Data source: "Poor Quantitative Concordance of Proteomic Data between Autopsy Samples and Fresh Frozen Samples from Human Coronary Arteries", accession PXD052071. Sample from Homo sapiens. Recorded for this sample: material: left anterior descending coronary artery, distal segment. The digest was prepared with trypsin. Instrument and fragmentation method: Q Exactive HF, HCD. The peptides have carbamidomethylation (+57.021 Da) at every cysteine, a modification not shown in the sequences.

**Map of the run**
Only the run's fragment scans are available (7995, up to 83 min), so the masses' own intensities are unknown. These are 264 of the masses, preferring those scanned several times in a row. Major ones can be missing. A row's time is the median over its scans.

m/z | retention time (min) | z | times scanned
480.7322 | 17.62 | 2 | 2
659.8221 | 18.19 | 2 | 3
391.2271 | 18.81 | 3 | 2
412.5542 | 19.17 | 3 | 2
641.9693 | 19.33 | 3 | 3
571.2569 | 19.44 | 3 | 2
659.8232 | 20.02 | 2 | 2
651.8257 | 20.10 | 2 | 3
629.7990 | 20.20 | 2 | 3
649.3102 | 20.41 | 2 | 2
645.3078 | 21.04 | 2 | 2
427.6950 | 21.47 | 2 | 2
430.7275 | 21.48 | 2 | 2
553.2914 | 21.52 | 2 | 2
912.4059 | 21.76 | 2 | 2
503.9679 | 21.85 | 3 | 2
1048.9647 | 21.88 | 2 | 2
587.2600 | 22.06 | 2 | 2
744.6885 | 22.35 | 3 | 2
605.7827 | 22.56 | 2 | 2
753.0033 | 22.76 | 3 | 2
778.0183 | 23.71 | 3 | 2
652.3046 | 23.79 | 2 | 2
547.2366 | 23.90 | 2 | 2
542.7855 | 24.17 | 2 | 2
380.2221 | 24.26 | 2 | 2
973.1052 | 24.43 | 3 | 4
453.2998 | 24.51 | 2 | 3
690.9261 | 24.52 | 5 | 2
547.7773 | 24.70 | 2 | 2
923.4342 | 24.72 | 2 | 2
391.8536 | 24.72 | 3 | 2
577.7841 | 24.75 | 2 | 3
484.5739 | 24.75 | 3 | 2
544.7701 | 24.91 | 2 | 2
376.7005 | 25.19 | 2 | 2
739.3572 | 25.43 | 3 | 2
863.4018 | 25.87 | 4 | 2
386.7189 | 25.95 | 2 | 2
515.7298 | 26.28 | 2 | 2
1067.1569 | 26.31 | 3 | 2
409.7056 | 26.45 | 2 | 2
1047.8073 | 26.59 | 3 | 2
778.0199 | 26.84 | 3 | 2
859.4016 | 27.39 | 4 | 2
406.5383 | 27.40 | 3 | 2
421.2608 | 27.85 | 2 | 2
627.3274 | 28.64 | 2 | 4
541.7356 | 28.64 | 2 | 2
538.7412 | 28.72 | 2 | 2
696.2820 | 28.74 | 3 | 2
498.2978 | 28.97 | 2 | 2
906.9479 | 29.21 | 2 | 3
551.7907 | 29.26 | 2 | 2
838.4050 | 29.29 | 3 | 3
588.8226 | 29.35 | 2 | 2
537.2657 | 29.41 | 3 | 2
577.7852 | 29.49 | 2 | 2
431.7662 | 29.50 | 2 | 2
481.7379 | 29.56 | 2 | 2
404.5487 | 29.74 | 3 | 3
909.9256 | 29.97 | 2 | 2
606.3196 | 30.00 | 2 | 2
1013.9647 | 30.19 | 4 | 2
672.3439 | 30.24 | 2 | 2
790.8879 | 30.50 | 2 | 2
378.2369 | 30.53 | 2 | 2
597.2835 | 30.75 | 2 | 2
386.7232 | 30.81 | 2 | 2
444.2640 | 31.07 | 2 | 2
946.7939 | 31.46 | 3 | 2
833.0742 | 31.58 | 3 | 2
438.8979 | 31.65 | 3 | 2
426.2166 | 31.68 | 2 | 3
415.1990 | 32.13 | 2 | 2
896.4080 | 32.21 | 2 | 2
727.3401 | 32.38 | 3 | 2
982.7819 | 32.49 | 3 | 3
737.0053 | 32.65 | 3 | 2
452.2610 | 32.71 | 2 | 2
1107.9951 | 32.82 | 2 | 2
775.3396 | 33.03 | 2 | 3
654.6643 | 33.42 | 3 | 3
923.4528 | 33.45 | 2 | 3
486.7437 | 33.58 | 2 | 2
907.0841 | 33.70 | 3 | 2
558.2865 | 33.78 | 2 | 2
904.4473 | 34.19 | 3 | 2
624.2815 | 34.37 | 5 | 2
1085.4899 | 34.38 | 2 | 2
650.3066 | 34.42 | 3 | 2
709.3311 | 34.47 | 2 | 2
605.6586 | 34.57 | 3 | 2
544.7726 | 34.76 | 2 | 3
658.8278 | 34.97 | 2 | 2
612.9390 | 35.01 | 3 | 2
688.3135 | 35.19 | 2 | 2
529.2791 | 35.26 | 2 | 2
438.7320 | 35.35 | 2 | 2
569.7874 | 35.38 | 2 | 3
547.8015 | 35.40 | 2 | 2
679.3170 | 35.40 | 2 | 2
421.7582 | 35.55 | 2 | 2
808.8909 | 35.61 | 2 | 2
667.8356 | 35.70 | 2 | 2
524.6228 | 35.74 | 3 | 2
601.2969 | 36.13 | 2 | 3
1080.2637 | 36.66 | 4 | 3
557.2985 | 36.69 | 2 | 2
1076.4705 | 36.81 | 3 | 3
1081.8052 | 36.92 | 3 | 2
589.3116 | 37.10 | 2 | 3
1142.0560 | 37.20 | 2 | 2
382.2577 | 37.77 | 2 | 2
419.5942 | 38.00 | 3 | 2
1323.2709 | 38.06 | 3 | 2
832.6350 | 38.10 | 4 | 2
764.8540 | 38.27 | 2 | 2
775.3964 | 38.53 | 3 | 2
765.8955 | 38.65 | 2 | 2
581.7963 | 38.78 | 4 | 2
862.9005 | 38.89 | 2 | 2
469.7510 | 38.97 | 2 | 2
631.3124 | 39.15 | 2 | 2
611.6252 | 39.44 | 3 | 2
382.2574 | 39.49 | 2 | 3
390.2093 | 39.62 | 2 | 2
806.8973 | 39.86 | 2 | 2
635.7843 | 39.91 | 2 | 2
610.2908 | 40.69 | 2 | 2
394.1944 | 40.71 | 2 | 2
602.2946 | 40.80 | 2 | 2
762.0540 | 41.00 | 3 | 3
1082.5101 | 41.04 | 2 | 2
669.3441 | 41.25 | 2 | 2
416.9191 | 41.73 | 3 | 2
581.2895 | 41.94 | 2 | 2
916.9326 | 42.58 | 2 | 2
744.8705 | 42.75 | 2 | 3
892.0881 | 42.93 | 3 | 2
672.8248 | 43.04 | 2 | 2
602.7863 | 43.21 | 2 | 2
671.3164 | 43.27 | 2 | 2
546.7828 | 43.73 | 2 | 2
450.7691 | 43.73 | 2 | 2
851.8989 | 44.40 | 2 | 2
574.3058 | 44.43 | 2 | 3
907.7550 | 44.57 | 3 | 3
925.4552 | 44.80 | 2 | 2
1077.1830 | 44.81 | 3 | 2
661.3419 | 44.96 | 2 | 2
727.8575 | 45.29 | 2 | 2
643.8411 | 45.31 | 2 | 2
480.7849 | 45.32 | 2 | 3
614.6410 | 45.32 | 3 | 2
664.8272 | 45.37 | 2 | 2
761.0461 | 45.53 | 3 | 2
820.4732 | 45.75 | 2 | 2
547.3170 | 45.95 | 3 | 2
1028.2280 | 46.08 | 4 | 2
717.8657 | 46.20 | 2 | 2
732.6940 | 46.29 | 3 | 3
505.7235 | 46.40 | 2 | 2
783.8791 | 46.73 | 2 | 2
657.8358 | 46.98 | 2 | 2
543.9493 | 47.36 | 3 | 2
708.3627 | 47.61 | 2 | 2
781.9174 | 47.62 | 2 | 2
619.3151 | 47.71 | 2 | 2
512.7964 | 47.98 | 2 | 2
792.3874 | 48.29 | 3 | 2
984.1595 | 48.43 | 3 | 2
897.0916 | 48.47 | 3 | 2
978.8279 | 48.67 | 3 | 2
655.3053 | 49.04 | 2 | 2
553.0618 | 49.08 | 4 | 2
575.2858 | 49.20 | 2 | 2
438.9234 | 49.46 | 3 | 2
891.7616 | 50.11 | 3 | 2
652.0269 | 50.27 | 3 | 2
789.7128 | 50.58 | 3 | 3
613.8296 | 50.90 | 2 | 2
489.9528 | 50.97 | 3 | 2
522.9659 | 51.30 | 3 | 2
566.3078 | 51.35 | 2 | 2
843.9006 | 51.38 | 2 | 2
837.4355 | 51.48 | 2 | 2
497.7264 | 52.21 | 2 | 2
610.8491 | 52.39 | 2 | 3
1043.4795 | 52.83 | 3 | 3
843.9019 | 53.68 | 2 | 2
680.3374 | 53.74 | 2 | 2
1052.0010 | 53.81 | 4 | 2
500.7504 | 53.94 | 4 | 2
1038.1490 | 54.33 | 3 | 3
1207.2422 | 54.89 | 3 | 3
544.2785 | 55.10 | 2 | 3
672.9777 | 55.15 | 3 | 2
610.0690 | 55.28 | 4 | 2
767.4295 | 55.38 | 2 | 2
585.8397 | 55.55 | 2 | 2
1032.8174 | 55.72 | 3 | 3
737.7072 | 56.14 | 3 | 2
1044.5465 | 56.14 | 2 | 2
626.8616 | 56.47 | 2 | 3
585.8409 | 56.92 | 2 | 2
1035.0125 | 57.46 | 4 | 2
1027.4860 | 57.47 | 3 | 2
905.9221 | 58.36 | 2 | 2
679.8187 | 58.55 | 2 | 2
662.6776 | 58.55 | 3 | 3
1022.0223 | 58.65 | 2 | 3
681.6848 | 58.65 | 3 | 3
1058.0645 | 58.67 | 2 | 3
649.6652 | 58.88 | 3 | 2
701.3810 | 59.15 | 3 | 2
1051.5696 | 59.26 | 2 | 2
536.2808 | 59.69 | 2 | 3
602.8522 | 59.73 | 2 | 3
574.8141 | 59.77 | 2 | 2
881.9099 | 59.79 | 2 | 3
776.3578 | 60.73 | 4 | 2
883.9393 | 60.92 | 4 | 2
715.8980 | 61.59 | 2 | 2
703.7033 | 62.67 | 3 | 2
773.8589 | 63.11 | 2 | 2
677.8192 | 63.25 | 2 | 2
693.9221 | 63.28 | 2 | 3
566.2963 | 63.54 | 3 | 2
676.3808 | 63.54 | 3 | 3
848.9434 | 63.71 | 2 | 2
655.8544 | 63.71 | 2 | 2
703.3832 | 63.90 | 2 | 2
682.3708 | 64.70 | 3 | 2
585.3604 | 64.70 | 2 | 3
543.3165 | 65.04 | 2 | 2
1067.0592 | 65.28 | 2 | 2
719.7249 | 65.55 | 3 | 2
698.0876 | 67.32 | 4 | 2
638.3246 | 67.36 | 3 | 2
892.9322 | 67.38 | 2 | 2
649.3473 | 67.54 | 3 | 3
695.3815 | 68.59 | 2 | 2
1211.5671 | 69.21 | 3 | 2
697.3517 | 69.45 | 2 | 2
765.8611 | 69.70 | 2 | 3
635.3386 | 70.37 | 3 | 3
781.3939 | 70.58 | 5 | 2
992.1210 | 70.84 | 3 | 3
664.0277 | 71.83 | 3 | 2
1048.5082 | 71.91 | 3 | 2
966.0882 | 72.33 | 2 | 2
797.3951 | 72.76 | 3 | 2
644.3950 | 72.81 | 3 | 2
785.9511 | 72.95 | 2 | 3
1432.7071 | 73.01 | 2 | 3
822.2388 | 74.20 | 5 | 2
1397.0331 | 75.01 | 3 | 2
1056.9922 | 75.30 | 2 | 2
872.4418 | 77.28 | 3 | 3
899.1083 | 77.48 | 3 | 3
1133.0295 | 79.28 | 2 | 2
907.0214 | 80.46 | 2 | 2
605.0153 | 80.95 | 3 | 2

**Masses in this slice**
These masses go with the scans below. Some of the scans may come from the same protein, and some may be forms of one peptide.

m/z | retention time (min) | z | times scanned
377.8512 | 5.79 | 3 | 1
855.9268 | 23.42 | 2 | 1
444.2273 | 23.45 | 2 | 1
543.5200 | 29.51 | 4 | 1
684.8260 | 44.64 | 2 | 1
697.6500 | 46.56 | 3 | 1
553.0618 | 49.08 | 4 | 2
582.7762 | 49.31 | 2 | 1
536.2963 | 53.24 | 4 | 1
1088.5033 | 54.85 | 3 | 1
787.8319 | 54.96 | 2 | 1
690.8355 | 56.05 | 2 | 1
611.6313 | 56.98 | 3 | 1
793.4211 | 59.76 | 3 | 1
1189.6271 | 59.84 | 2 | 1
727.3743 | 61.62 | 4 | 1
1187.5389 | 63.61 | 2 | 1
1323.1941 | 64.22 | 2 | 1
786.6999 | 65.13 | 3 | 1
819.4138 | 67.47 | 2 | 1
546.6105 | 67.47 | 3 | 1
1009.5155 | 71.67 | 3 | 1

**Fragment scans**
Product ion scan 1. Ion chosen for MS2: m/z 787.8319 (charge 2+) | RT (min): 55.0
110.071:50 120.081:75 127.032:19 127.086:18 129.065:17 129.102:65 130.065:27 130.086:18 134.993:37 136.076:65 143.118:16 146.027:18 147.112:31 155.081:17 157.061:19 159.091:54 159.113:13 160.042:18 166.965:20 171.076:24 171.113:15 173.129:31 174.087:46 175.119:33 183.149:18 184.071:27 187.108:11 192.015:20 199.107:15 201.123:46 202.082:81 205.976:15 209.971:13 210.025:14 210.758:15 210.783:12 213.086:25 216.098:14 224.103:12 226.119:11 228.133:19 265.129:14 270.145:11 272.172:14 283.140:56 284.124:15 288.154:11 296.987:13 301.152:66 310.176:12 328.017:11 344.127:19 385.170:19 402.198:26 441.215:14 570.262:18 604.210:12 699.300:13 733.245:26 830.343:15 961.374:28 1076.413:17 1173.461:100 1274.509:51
Hits:
1) NSVTPDMMEEMYK (confidence 99%)
From: Large ribosomal subunit protein uL18 (RPL5, P46777)
Fragment ions:
129.10 y1-H2O
130.09 y1-NH3
136.08 Imm-Y
147.11 y1
159.11 internal SV-CO
171.11 internal TP-CO
173.13 internal VT-CO
174.09 a2
184.07 b2-H2O
187.11 internal SV
199.11 internal TP
201.12 internal VT
202.08 b2
213.09 internal PD
270.15 internal SVT-H2O
283.14 b3-H2O
284.12 b3-NH3
288.15 internal SVT
301.15 b3
310.18 y2
344.13 internal PDM
385.17 b4-NH3
402.20 b4
441.22 y3
570.26 y4
604.21 internal PDMME
699.30 y5
830.34 y6
961.37 y7
1076.41 y8
1173.46 y9
1274.51 y10

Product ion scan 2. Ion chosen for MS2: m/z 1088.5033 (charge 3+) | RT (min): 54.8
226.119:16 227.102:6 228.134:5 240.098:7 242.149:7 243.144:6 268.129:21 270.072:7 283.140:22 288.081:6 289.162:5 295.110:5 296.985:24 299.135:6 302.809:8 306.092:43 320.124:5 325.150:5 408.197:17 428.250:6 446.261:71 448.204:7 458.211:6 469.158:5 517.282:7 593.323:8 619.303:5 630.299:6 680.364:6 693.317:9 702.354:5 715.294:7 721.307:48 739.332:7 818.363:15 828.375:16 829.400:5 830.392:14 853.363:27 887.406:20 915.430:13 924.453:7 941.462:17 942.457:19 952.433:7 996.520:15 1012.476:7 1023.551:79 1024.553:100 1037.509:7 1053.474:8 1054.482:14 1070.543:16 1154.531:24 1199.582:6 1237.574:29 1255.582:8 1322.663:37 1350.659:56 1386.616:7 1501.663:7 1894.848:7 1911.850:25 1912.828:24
Hits:
1) REQFCPPPPQIPNAQN[Deamidated]MTTTVNYQDGEK isolated at M+2 (confidence 70%)
2) REQFCPPPPQIPN[Deamidated]AQNMTTTVNYQDGEK isolated at M+2 (confidence 15%)
From: Complement factor H-related protein 5 (CFHR5, Q9BXR6)
Fragment ions, assuming the first:
283.14 internal PNA
448.20 y4
458.21 b7++
619.30 b10++
693.32 a5
721.31 b5
739.33 y6
818.36 b6
853.36 y7
915.43 b7
952.43 y8
1012.48 b8
1053.47 y9
1054.48 b18++
1154.53 y10
1237.57 b10
1255.58 y11
1322.66 a11
1350.66 b11
1386.62 y12
1501.66 y13
1894.85 y17-NH3
1911.85 y17

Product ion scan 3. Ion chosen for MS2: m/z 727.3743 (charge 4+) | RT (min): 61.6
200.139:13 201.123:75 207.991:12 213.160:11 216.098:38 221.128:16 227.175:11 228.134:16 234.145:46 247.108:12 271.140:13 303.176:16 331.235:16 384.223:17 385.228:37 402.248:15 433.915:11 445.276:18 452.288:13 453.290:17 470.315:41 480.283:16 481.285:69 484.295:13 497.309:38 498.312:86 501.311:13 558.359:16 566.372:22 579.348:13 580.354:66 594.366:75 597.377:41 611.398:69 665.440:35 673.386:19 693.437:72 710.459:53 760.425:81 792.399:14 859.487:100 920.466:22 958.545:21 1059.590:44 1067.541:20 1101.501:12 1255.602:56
Hits:
1) GKPVYHFFGTSTFSQYTVVSDINLAK (confidence 90%)
From: All-trans-retinol dehydrogenase [NAD(+)] ADH4 (ADH4, P08319)
Fragment ions:
200.14 y2-H2O
201.12 y2-NH3
331.24 y3
445.28 y4
558.36 y5
673.39 y6
760.43 y7
859.49 y8
958.55 y9
1059.59 y10

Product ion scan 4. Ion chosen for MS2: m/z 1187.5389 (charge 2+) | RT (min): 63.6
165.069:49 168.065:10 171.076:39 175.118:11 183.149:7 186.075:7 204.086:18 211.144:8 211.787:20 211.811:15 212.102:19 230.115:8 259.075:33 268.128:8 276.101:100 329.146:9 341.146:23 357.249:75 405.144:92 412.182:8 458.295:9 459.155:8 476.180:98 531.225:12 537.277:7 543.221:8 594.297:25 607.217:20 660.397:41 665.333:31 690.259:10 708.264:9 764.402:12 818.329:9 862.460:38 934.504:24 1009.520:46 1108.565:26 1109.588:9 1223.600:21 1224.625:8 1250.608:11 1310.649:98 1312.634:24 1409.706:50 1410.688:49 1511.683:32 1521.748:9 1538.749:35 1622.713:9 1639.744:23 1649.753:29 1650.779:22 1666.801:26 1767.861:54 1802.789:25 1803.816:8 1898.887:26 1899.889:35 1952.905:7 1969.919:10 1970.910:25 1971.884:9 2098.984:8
Hits:
1) M[Oxidation]QEAMTQEVSDVFSDTTTPIK (confidence 99%)
From: Vinculin (VCL, P18206)
Fragment ions:
183.15 internal PI-CO
211.14 internal PI
212.10 b2-CH4SO
230.12 internal TQ
259.08 b2-NH3
276.10 b2
329.15 internal QEA
341.15 b3-CH4SO
357.25 y3
405.14 b3
412.18 b4-CH4SO
458.30 y4
459.16 b4-NH3
476.18 b4
543.22 b5-CH4SO
607.22 b5
660.40 y6
690.26 b6-H2O
708.26 b6
818.33 b7-H2O
862.46 y8
1009.52 y9
1223.60 y11
1310.65 y12
1409.71 y13
1521.75 y14-NH3
1538.75 y14
1666.80 y15
1767.86 y16
1898.89 y17
1899.89 y17 M+1
1952.91 y18-NH3
1969.92 y18
2098.98 y19

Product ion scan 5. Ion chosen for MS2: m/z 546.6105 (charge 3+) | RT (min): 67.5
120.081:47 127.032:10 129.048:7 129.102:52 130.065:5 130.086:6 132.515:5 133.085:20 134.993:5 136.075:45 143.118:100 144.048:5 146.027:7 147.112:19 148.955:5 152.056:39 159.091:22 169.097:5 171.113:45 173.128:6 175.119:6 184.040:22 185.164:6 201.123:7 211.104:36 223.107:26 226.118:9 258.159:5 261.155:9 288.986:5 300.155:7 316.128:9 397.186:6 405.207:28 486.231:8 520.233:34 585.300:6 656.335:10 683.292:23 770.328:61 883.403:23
Hits:
1) GLEWVAVISYDGSNK (confidence 99%)
From: Immunoglobulin heavy variable 3-30-5 (IGHV3-30-5, P0DP03) (or a close relative)
Fragment ions:
129.10 y1-H2O
130.09 y1-NH3
136.08 Imm-Y
143.12 a2
147.11 y1
159.09 Imm-W
171.11 b2
173.13 internal IS-CO
201.12 internal IS
261.16 y2
300.16 b3
316.13 internal EW
405.21 y4
486.23 b4
520.23 y5
585.30 b5
656.34 b6
683.29 y6
770.33 y7
883.40 y8

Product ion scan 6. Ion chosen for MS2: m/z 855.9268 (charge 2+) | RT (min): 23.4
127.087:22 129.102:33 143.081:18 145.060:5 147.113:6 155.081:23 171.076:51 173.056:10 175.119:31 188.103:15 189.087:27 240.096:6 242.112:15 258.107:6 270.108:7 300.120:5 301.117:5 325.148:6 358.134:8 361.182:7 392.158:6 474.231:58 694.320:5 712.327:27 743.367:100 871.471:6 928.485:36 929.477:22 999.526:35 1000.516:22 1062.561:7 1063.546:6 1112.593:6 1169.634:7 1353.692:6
Hits:
1) GDQGPSGLAGKP[Oxidation]GVP[Oxidation]GER (confidence 70%)
From: Collagen alpha-2(VIII) chain (COL8A2, P25067), if the peptide is right
Fragment ions:
127.09 internal GP-CO
143.08 internal P[Oxidation]G-CO
145.06 a2
155.08 internal GP
171.08 internal P[Oxidation]G
173.06 b2
175.12 y1
242.11 internal GPS
300.12 internal P[Oxidation]GE
301.12 b3
358.13 b4
361.18 y3
474.23 y4
694.32 b8-H2O
712.33 b8
743.37 y7
871.47 y8
928.49 y9
999.53 y10
1112.59 y11
1169.63 y12
1353.69 y14

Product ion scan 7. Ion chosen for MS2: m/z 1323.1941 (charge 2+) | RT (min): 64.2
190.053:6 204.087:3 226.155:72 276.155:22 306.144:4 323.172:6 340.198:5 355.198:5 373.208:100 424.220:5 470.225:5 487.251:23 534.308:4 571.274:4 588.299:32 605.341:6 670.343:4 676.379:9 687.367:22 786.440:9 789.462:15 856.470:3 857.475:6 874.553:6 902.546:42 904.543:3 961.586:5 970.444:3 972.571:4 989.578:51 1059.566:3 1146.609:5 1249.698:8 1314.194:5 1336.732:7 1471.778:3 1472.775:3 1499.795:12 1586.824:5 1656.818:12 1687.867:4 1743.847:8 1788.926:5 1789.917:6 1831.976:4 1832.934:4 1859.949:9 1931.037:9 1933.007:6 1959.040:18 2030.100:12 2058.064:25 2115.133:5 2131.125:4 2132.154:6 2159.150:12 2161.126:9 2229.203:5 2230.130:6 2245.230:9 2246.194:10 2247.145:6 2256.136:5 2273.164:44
Hits:
1) RYTIAALLSPYSYSTTAVVTNPKE (confidence 99%)
From: Transthyretin (TTR, P02766)
Fragment ions:
226.16 internal PK
276.16 y2
340.20 internal NPK
355.20 y3-H2O
373.21 y3
470.23 y4-NH3
487.25 y4
534.31 b4
571.27 y5-NH3
588.30 y5
605.34 b5
670.34 y6-NH3
676.38 b6
687.37 y6
786.44 y7
789.46 b7
857.48 y8
874.55 a8
902.55 b8
961.59 a9
989.58 b9
1059.57 y10
1146.61 y11
1249.70 b11
1314.19 precursor-H2O++
1336.73 b12
1499.80 b13
1586.82 b14
1656.82 y15
1687.87 b15
1743.85 y16
1788.93 b16
1789.92 b16 M+1
1859.95 b17
1931.04 a18
1959.04 b18
2030.10 a19
2058.06 b19
2159.15 b20
2256.14 b21-NH3
2273.16 b21

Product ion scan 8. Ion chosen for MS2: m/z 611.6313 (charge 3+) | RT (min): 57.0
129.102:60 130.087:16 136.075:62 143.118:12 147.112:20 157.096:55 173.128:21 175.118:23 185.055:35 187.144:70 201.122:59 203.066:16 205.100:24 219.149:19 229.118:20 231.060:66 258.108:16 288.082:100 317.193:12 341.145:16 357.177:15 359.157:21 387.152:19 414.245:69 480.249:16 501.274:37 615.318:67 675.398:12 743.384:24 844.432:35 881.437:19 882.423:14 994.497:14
Hits:
1) DDGVFVQEVTQNSPAAR (confidence 99%)
From: Neuroblast differentiation-associated protein AHNAK (AHNAK, Q09666)
Fragment ions:
129.10 internal GV-CO
157.10 internal GV
173.13 internal VT-CO
175.12 y1
201.12 internal VT
203.07 a2
229.12 internal EV
231.06 b2
258.11 internal QE
288.08 b3
317.19 y3
357.18 internal VQE
359.16 a4
387.15 b4
414.25 y4
501.27 y5
615.32 y6
743.38 y7
844.43 y8

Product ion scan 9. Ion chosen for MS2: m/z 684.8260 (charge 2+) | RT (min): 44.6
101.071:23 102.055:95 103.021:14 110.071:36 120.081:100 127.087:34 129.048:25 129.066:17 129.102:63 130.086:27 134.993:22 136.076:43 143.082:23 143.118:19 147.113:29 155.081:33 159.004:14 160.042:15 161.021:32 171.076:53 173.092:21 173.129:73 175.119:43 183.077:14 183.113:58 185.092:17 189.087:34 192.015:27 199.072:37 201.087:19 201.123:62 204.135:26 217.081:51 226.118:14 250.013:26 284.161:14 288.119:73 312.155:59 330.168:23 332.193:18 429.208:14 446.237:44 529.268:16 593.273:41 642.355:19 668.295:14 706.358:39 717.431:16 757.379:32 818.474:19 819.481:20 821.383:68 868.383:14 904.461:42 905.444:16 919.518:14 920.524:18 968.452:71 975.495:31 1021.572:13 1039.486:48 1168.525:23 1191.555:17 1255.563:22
Hits:
1) ISEAFDLM[Oxidation]NQGK (confidence 99%)
From: All-trans-retinol dehydrogenase [NAD(+)] ADH4 (ADH4, P08319)
Fragment ions:
101.07 Imm-Q
102.06 Imm-E
120.08 Imm-F
129.10 y1-H2O
130.09 y1-NH3
147.11 y1
173.09 internal EA-CO
173.13 a2
183.08 internal EA-H2O
183.11 b2-H2O
189.09 internal SE-CO
199.07 internal SE-H2O
201.09 internal EA
201.12 b2
204.14 y2
217.08 internal SE
288.12 internal SEA
312.16 b3-H2O
330.17 b3
332.19 y3
429.21 y4-NH3
446.24 y4
593.27 y5
642.36 y6-CH4SO
706.36 y6
821.38 y7
968.45 y8
975.50 y9-CH4SO
1039.49 y9
1168.53 y10
1255.56 y11

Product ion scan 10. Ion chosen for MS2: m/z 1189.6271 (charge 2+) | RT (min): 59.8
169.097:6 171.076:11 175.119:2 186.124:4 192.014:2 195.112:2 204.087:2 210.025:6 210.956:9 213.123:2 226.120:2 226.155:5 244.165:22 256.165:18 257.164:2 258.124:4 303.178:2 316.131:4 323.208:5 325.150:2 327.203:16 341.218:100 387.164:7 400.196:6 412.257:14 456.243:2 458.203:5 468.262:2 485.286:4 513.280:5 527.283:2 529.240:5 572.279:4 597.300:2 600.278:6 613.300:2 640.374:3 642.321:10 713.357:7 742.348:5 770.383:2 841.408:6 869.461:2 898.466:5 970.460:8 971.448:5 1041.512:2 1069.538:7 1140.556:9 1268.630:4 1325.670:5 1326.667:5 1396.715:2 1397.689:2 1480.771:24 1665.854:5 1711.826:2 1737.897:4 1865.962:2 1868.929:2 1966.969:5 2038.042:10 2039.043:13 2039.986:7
Hits:
1) AAIAWEAGKPLCIEEVEVAPPK (confidence 99%)
From: All-trans-retinol dehydrogenase [NAD(+)] ADH4 (ADH4, P08319)
Fragment ions:
169.10 internal AP
186.12 internal GK
195.11 internal PP
226.16 y2-H2O
244.17 y2
256.17 b3
258.12 internal AW
316.13 internal WE
323.21 y3-H2O
327.20 b4
341.22 y3
387.16 internal AWE
412.26 y4
458.20 internal AWEA
485.29 a5
513.28 b5
613.30 internal PLCIE
640.37 y6
642.32 b6
713.36 b7
742.35 internal PLCIEE
770.38 b8
898.47 b9
1268.63 b12
1480.77 y13
1865.96 y17
1966.97 b18
2038.04 b19
2039.04 b19 M+1

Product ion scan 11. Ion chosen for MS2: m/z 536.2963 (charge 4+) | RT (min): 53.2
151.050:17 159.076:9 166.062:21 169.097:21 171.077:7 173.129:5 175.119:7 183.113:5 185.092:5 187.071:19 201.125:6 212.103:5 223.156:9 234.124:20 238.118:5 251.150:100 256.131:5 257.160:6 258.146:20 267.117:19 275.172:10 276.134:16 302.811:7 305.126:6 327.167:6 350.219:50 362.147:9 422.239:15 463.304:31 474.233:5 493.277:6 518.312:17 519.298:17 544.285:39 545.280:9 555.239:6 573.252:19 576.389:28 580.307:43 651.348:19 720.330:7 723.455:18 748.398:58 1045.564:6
Hits:
1) LHVLLFKEEGEVPASAFQK (confidence 99%)
From: Caveolae-associated protein 3 (CAVIN3, Q969G5)
Fragment ions:
159.08 internal AS
169.10 internal PA
187.07 internal EG
223.16 a2
238.12 internal PAS-H2O
251.15 b2
256.13 internal PAS
257.16 y2-H2O
258.15 y2-NH3
275.17 y2
276.13 internal FQ
327.17 internal PASA
350.22 b3
422.24 y3
463.30 b4
474.23 internal PASAF
493.28 y4
576.39 b5
580.31 y5
651.35 y6
723.46 b6
748.40 y7

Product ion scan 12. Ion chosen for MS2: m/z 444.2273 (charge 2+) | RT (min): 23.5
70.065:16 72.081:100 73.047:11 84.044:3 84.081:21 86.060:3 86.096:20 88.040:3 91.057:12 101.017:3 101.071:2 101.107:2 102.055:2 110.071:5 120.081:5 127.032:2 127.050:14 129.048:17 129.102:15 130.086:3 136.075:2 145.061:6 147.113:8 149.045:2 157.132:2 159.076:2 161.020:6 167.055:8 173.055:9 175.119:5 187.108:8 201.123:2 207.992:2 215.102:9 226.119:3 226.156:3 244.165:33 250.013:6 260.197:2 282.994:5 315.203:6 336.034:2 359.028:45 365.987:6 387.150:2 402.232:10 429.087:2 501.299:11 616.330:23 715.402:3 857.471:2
Hits:
1) GDVDVSAPK (confidence 98%)
From: Neuroblast differentiation-associated protein AHNAK (AHNAK, Q09666)
Fragment ions:
70.07 Imm-P
72.08 Imm-V
84.08 Imm-K-NH3
88.04 Imm-D
101.11 Imm-K
129.10 y1-H2O
130.09 y1-NH3
145.06 a2
147.11 y1
159.08 internal SA
173.06 b2
187.11 internal VS
215.10 internal DV
226.16 y2-H2O
244.17 y2
315.20 y3
387.15 b4
402.23 y4
501.30 y5
616.33 y6
715.40 y7

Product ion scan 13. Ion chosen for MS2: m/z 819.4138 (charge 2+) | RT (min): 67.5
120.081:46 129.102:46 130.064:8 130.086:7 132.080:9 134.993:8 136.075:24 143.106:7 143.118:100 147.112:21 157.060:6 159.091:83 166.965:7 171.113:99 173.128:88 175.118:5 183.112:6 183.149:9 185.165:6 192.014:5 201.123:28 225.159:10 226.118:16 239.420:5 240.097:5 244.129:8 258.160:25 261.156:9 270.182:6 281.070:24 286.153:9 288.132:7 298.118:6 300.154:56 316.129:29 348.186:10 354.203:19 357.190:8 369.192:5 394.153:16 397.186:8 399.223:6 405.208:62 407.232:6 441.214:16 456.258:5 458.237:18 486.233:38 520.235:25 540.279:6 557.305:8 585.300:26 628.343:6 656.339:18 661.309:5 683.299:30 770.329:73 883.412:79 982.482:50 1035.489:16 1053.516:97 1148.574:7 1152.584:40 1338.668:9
Same neutral mass as scan 5, at another charge and at about the same time. The peaks in common include that scan's b6, y1, y2, y4, y5, y6, y7 and y8.
Hits:
1) GLEWVAVISYDGSNK (confidence 99%)
From: Immunoglobulin heavy variable 3-30-5 (IGHV3-30-5, P0DP03) (or a close relative)
Fragment ions:
129.10 y1-H2O
130.09 y1-NH3
136.08 Imm-Y
143.12 a2
147.11 y1
159.09 Imm-W
171.11 b2
173.13 internal IS-CO
183.11 internal IS-H2O
201.12 internal IS
244.13 y2-NH3
258.16 internal WV-CO
261.16 y2
270.18 internal VAV
286.15 internal WV
288.13 internal EW-CO
298.12 internal EW-H2O
300.15 b3
316.13 internal EW
348.19 y3
357.19 internal WVA
405.21 y4
456.26 internal WVAV
458.24 a4
486.23 b4
520.24 y5
557.31 a5
585.30 b5
628.34 a6
656.34 b6
683.30 y6
770.33 y7
883.41 y8
982.48 y9
1053.52 y10
1152.58 y11
1338.67 y12

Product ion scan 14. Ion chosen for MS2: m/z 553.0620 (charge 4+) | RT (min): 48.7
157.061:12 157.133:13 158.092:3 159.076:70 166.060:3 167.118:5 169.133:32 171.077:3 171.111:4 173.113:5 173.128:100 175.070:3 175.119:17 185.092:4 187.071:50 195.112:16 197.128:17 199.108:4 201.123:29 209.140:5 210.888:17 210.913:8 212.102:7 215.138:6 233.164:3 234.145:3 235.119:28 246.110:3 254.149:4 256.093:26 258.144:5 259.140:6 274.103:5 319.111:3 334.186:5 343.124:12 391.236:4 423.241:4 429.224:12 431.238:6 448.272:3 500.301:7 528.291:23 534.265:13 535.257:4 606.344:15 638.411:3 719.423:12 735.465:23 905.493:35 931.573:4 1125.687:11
Hits:
1) DASSPVPPPHVPPPVPPLRPR (confidence 90%)
From: Sorbin and SH3 domain-containing protein 2 (SORBS2, O94875)
Fragment ions:
158.09 y1-NH3
159.08 a2
175.12 y1
187.07 b2
246.11 a3
256.09 b3-H2O
274.10 b3
334.19 internal PHV
343.12 b4-H2O
391.24 internal PVPP
429.22 internal PPPH
431.24 internal PPHV
528.29 internal PPPHV
638.41 y5
735.47 y6
931.57 y8
1125.69 y10

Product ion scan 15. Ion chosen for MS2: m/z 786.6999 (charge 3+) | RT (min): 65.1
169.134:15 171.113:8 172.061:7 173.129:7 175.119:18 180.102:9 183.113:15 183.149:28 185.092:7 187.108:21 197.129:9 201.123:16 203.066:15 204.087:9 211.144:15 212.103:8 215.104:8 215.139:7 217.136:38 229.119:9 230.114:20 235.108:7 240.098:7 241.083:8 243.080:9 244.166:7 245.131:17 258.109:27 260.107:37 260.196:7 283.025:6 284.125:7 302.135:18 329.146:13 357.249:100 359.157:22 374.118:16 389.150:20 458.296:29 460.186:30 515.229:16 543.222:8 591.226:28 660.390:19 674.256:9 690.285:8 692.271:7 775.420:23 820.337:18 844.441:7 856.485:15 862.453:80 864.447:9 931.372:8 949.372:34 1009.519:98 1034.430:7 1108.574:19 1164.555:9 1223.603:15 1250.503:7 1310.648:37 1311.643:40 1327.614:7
Relative to scan 4, this peptide measures about 15.99 Da lighter. The peaks in common include that scan's y3, y4, y6, y8, y9, y11 and y12. Shifted by that mass: scan 4's b3 to 389.15, b4 to 460.19, b5 to 591.23, b6 to 692.27.
Hits:
1) MQEAMTQEVSDVFSDTTTPIK (confidence 99%)
From: Vinculin (VCL, P18206)
Fragment ions:
183.15 internal PI-CO
187.11 internal VS
201.12 internal EV-CO
203.07 internal SD
211.14 internal PI
212.10 internal TQ-H2O
215.10 internal DV
229.12 internal EV
230.11 internal TQ
235.11 internal FS
240.10 internal QE-H2O
243.08 b2-NH3
258.11 internal QE
260.11 b2
260.20 y2
284.13 internal VSD-H2O
302.14 internal VSD
329.15 internal QEA
357.25 y3
359.16 internal TQE
389.15 b3
458.30 y4
460.19 b4
591.23 b5
660.39 y6
674.26 b6-H2O
692.27 b6
775.42 y7
820.34 b7
844.44 y8-H2O
862.45 y8
931.37 b8-H2O
949.37 b8
1009.52 y9
1108.57 y10
1223.60 y11
1250.50 b11
1310.65 y12
1311.64 y12 M+1

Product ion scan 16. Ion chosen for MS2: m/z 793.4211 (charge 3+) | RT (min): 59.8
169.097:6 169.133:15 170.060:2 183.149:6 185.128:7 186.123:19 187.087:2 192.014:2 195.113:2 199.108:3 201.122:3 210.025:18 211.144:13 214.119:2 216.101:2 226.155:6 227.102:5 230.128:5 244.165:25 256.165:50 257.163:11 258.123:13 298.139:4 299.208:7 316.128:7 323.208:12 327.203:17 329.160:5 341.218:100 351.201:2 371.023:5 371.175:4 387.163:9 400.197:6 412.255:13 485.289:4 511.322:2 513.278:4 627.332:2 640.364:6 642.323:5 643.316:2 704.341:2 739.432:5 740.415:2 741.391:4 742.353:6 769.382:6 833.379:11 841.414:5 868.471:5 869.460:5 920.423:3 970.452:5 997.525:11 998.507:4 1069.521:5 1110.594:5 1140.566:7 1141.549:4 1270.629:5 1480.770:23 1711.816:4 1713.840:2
Same neutral mass as scan 10, in a different charge state and at about the same time. The peaks in common include scan 10's b4, b5, b6, y2, y3, y4, y6 and y13.
Hits:
1) AAIAWEAGKPLCIEEVEVAPPK (confidence 99%)
From: All-trans-retinol dehydrogenase [NAD(+)] ADH4 (ADH4, P08319)
Fragment ions:
169.10 internal AP
183.15 internal PL-CO
185.13 internal AI
186.12 internal GK
195.11 internal PP
211.14 internal PL
226.16 y2-H2O
230.13 internal AW-CO
244.17 y2
256.17 b3
258.12 internal AW
299.21 a4
316.13 internal WE
323.21 y3-H2O
327.20 b4
341.22 y3
371.18 internal PLC
387.16 internal AWE
412.26 y4
485.29 a5
511.32 y5
513.28 b5
640.36 y6
642.32 b6
739.43 y7
868.47 y8
997.53 y9
1110.59 y10
1270.63 y11
1480.77 y13

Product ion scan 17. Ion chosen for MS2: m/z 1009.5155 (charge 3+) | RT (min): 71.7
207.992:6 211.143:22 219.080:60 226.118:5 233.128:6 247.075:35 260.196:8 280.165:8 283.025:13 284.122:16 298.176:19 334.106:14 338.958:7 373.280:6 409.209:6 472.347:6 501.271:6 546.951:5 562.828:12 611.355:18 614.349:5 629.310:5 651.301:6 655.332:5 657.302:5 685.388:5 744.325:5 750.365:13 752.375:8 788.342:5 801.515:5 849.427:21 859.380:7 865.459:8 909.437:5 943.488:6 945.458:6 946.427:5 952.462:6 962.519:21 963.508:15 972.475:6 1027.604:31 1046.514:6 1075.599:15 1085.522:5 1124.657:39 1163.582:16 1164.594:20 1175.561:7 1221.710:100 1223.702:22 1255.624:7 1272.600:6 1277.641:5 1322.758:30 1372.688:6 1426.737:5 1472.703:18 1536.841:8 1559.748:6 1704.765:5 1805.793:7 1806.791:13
Hits:
1) DMSPLSETEMALGKDVTPPPETEVVLIK (confidence 90%)
From: Microtubule-associated protein 4 (MAP4, P27816)
Fragment ions:
211.14 internal PL
219.08 a2
247.08 b2
260.20 y2
280.17 internal SPL-H2O
298.18 internal SPL
334.11 b3
373.28 y3
472.35 y4
562.83 y10++
611.36 y11++
651.30 internal PPPETE
655.33 internal PETEVV
801.52 y7
1027.60 y9
1124.66 y10
1221.71 y11
1322.76 y12
1536.84 y14
1704.77 b16

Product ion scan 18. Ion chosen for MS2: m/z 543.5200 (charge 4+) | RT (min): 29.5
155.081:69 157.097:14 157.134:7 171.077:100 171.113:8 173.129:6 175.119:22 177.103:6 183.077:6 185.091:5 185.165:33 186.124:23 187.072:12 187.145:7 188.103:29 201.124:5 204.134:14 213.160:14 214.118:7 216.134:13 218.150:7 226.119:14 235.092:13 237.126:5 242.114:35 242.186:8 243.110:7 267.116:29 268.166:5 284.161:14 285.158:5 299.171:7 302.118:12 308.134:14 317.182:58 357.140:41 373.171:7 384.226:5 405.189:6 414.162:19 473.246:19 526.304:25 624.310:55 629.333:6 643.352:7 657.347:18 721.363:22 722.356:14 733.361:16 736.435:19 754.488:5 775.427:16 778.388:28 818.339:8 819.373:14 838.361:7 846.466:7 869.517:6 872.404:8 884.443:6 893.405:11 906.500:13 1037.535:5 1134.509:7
Hits:
1) GPLGKP[Oxidation]GLP[Oxidation]GMP[Oxidation]GADGPP[Oxidation]GHP[Oxidation]GK (confidence 65%)
From: Collagen alpha-1(V) chain (COL5A1, P20908), if the peptide is right
Fragment ions:
155.08 b2
186.12 y2-H2O
204.13 y2
242.11 internal P[Oxidation]GA
268.17 b3
284.16 internal P[Oxidation]GL
299.17 y3-H2O
302.12 internal P[Oxidation]GM
308.13 internal P[Oxidation]GH
317.18 y3
357.14 internal P[Oxidation]GAD
405.19 internal PP[Oxidation]GH
414.16 internal P[Oxidation]GADG
624.31 y6
721.36 y7
736.44 b8
778.39 y8
893.41 y9
906.50 b10
1037.54 b11
1134.51 y12

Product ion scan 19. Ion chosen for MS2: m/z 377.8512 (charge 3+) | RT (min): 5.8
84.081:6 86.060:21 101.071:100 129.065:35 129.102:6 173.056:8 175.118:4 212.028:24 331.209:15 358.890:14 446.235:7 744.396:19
Hits:
1) QQSQVEEQR (confidence 60%)
From: GRIP and coiled-coil domain-containing protein 1 (GCC1, Q96CN9), if the peptide is right
Fragment ions:
101.07 a1
175.12 y1

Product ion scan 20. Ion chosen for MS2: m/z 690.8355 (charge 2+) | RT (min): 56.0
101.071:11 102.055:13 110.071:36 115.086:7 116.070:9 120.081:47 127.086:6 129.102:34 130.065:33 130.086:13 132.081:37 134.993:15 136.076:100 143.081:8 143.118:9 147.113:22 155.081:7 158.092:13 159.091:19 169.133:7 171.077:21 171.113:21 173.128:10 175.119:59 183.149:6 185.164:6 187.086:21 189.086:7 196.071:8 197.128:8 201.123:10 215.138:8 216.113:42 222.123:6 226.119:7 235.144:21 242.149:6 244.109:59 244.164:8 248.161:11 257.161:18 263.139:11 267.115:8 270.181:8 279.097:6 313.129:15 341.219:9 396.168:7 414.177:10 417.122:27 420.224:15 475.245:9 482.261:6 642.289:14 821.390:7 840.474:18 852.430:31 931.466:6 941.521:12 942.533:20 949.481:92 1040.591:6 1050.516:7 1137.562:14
Hits:
1) GWSTPPICSFTK (confidence 99%)
From: Complement factor H-related protein 5 (CFHR5, Q9BXR6)
Fragment ions:
120.08 Imm-F
129.10 y1-H2O
130.09 y1-NH3
147.11 y1
159.09 Imm-W
216.11 a2
244.11 b2
248.16 y2
313.13 b3-H2O
414.18 b4-H2O
475.25 y8++
482.26 y4
642.29 y5
852.43 y7
931.47 y8-H2O
949.48 y8
1137.56 y10

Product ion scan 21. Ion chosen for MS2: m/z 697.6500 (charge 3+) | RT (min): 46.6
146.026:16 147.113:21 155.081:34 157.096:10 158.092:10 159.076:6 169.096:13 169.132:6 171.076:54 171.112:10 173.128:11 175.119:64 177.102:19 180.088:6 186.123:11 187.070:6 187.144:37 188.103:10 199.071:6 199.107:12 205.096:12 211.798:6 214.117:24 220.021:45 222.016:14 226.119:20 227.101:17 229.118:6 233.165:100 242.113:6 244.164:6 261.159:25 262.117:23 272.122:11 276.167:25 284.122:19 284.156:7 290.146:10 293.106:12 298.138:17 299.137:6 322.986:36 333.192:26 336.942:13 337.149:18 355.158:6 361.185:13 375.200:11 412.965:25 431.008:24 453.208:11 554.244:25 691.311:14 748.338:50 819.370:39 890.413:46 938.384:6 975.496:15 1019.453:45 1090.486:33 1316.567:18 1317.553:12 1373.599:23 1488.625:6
Hits:
1) IFGGVEDGPEAEAAGHTYDR (confidence 99%)
From: GTP-binding protein RAD (RRAD, P55042)
Fragment ions:
158.09 y1-NH3
175.12 y1
214.12 internal GGV
233.17 a2
261.16 b2
262.12 internal FGG
272.12 internal AEA
284.12 internal GPE
290.15 y2
298.14 internal PEA
355.16 internal GPEA
361.19 internal FGGV
375.20 b4
453.21 y3
691.31 y5
748.34 y6
819.37 y7
890.41 y8
1019.45 y9
1090.49 y10
1316.57 y12
1373.60 y13
1488.63 y14

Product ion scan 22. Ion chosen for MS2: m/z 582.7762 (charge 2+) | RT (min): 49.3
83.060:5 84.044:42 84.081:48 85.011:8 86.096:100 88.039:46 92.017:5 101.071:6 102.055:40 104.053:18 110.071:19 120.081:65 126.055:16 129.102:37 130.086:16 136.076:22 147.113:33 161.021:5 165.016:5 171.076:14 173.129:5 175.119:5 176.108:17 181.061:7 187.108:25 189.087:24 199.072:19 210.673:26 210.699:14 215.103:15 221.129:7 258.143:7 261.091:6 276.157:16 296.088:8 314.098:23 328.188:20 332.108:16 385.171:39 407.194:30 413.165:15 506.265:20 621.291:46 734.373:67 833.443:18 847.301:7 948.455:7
Hits:
1) ESDVIDVMEK (confidence 99%)
From: Sorbin and SH3 domain-containing protein 2 (SORBS2, O94875)
Fragment ions:
84.04 Imm-E-H2O
84.08 Imm-K-NH3
86.10 Imm-L/I
88.04 Imm-D
102.06 a1
104.05 Imm-M
129.10 y1-H2O
130.09 y1-NH3
147.11 y1
187.11 internal DV-CO
189.09 a2
199.07 b2-H2O
215.10 internal DV
258.14 y2-H2O
261.09 internal ME
276.16 y2
314.10 b3-H2O
328.19 internal DVI
332.11 b3
407.19 y3
413.17 b4-H2O
506.27 y4
621.29 y5
734.37 y6
833.44 y7

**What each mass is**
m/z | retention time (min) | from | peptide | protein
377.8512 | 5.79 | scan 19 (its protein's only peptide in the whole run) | QQSQVEEQR (uncertain) | GCC1, if the peptide is right (rests on one peptide)
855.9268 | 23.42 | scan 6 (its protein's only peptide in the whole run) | GDQGPSGLAGKP[Oxidation]GVP[Oxidation]GER (uncertain) | COL8A2, if the peptide is right (rests on one peptide)
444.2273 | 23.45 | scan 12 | GDVDVSAPK | AHNAK
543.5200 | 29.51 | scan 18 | GPLGKP[Oxidation]GLP[Oxidation]GMP[Oxidation]GADGPP[Oxidation]GHP[Oxidation]GK (uncertain) | COL5A1, if the peptide is right
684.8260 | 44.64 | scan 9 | ISEAFDLM[Oxidation]NQGK | ADH4
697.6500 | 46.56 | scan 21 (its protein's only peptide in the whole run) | IFGGVEDGPEAEAAGHTYDR | RRAD (rests on one peptide)
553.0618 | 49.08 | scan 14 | DASSPVPPPHVPPPVPPLRPR | SORBS2
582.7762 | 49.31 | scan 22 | ESDVIDVMEK | SORBS2
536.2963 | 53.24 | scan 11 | LHVLLFKEEGEVPASAFQK | CAVIN3
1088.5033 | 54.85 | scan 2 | REQFCPPPPQIPNAQN[Deamidated]MTTTVNYQDGEK isolated at M+2 (uncertain) | CFHR5
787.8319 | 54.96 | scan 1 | NSVTPDMMEEMYK | RPL5
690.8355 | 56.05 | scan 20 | GWSTPPICSFTK | CFHR5
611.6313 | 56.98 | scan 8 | DDGVFVQEVTQNSPAAR | AHNAK
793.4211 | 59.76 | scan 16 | AAIAWEAGKPLCIEEVEVAPPK | ADH4
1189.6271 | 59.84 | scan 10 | AAIAWEAGKPLCIEEVEVAPPK | ADH4
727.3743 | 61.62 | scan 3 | GKPVYHFFGTSTFSQYTVVSDINLAK | ADH4
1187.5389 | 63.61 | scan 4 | M[Oxidation]QEAMTQEVSDVFSDTTTPIK | VCL
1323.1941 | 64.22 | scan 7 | RYTIAALLSPYSYSTTAVVTNPKE | TTR
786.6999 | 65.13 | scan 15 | MQEAMTQEVSDVFSDTTTPIK | VCL
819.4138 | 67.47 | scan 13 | GLEWVAVISYDGSNK | IGHV3-30-5 (or a close relative)
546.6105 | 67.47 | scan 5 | GLEWVAVISYDGSNK | IGHV3-30-5 (or a close relative)
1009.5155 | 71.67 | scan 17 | DMSPLSETEMALGKDVTPPPETEVVLIK | MAP4

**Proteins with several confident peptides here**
- Scans 2 and 20: 2 peptides of Complement factor H-related protein 5 (CFHR5, Q9BXR6). These scans cover residues 133-144 and 385-412 of its 569 residues.
- Scans 3, 9, 10 and 16: 3 peptides of All-trans-retinol dehydrogenase [NAD(+)] ADH4 (ADH4, P08319). These scans cover residues 12-33, 140-165 and 361-372 of its 380 residues.
- Scans 8 and 12: 2 peptides of Neuroblast differentiation-associated protein AHNAK (AHNAK, Q09666). These scans cover residues 29-45 and 2328-2336 of its 5890 residues.
- Scans 14 and 22: 2 peptides of Sorbin and SH3 domain-containing protein 2 (SORBS2, O94875). These scans cover residues 163-183 and 1064-1073 of its 1100 residues.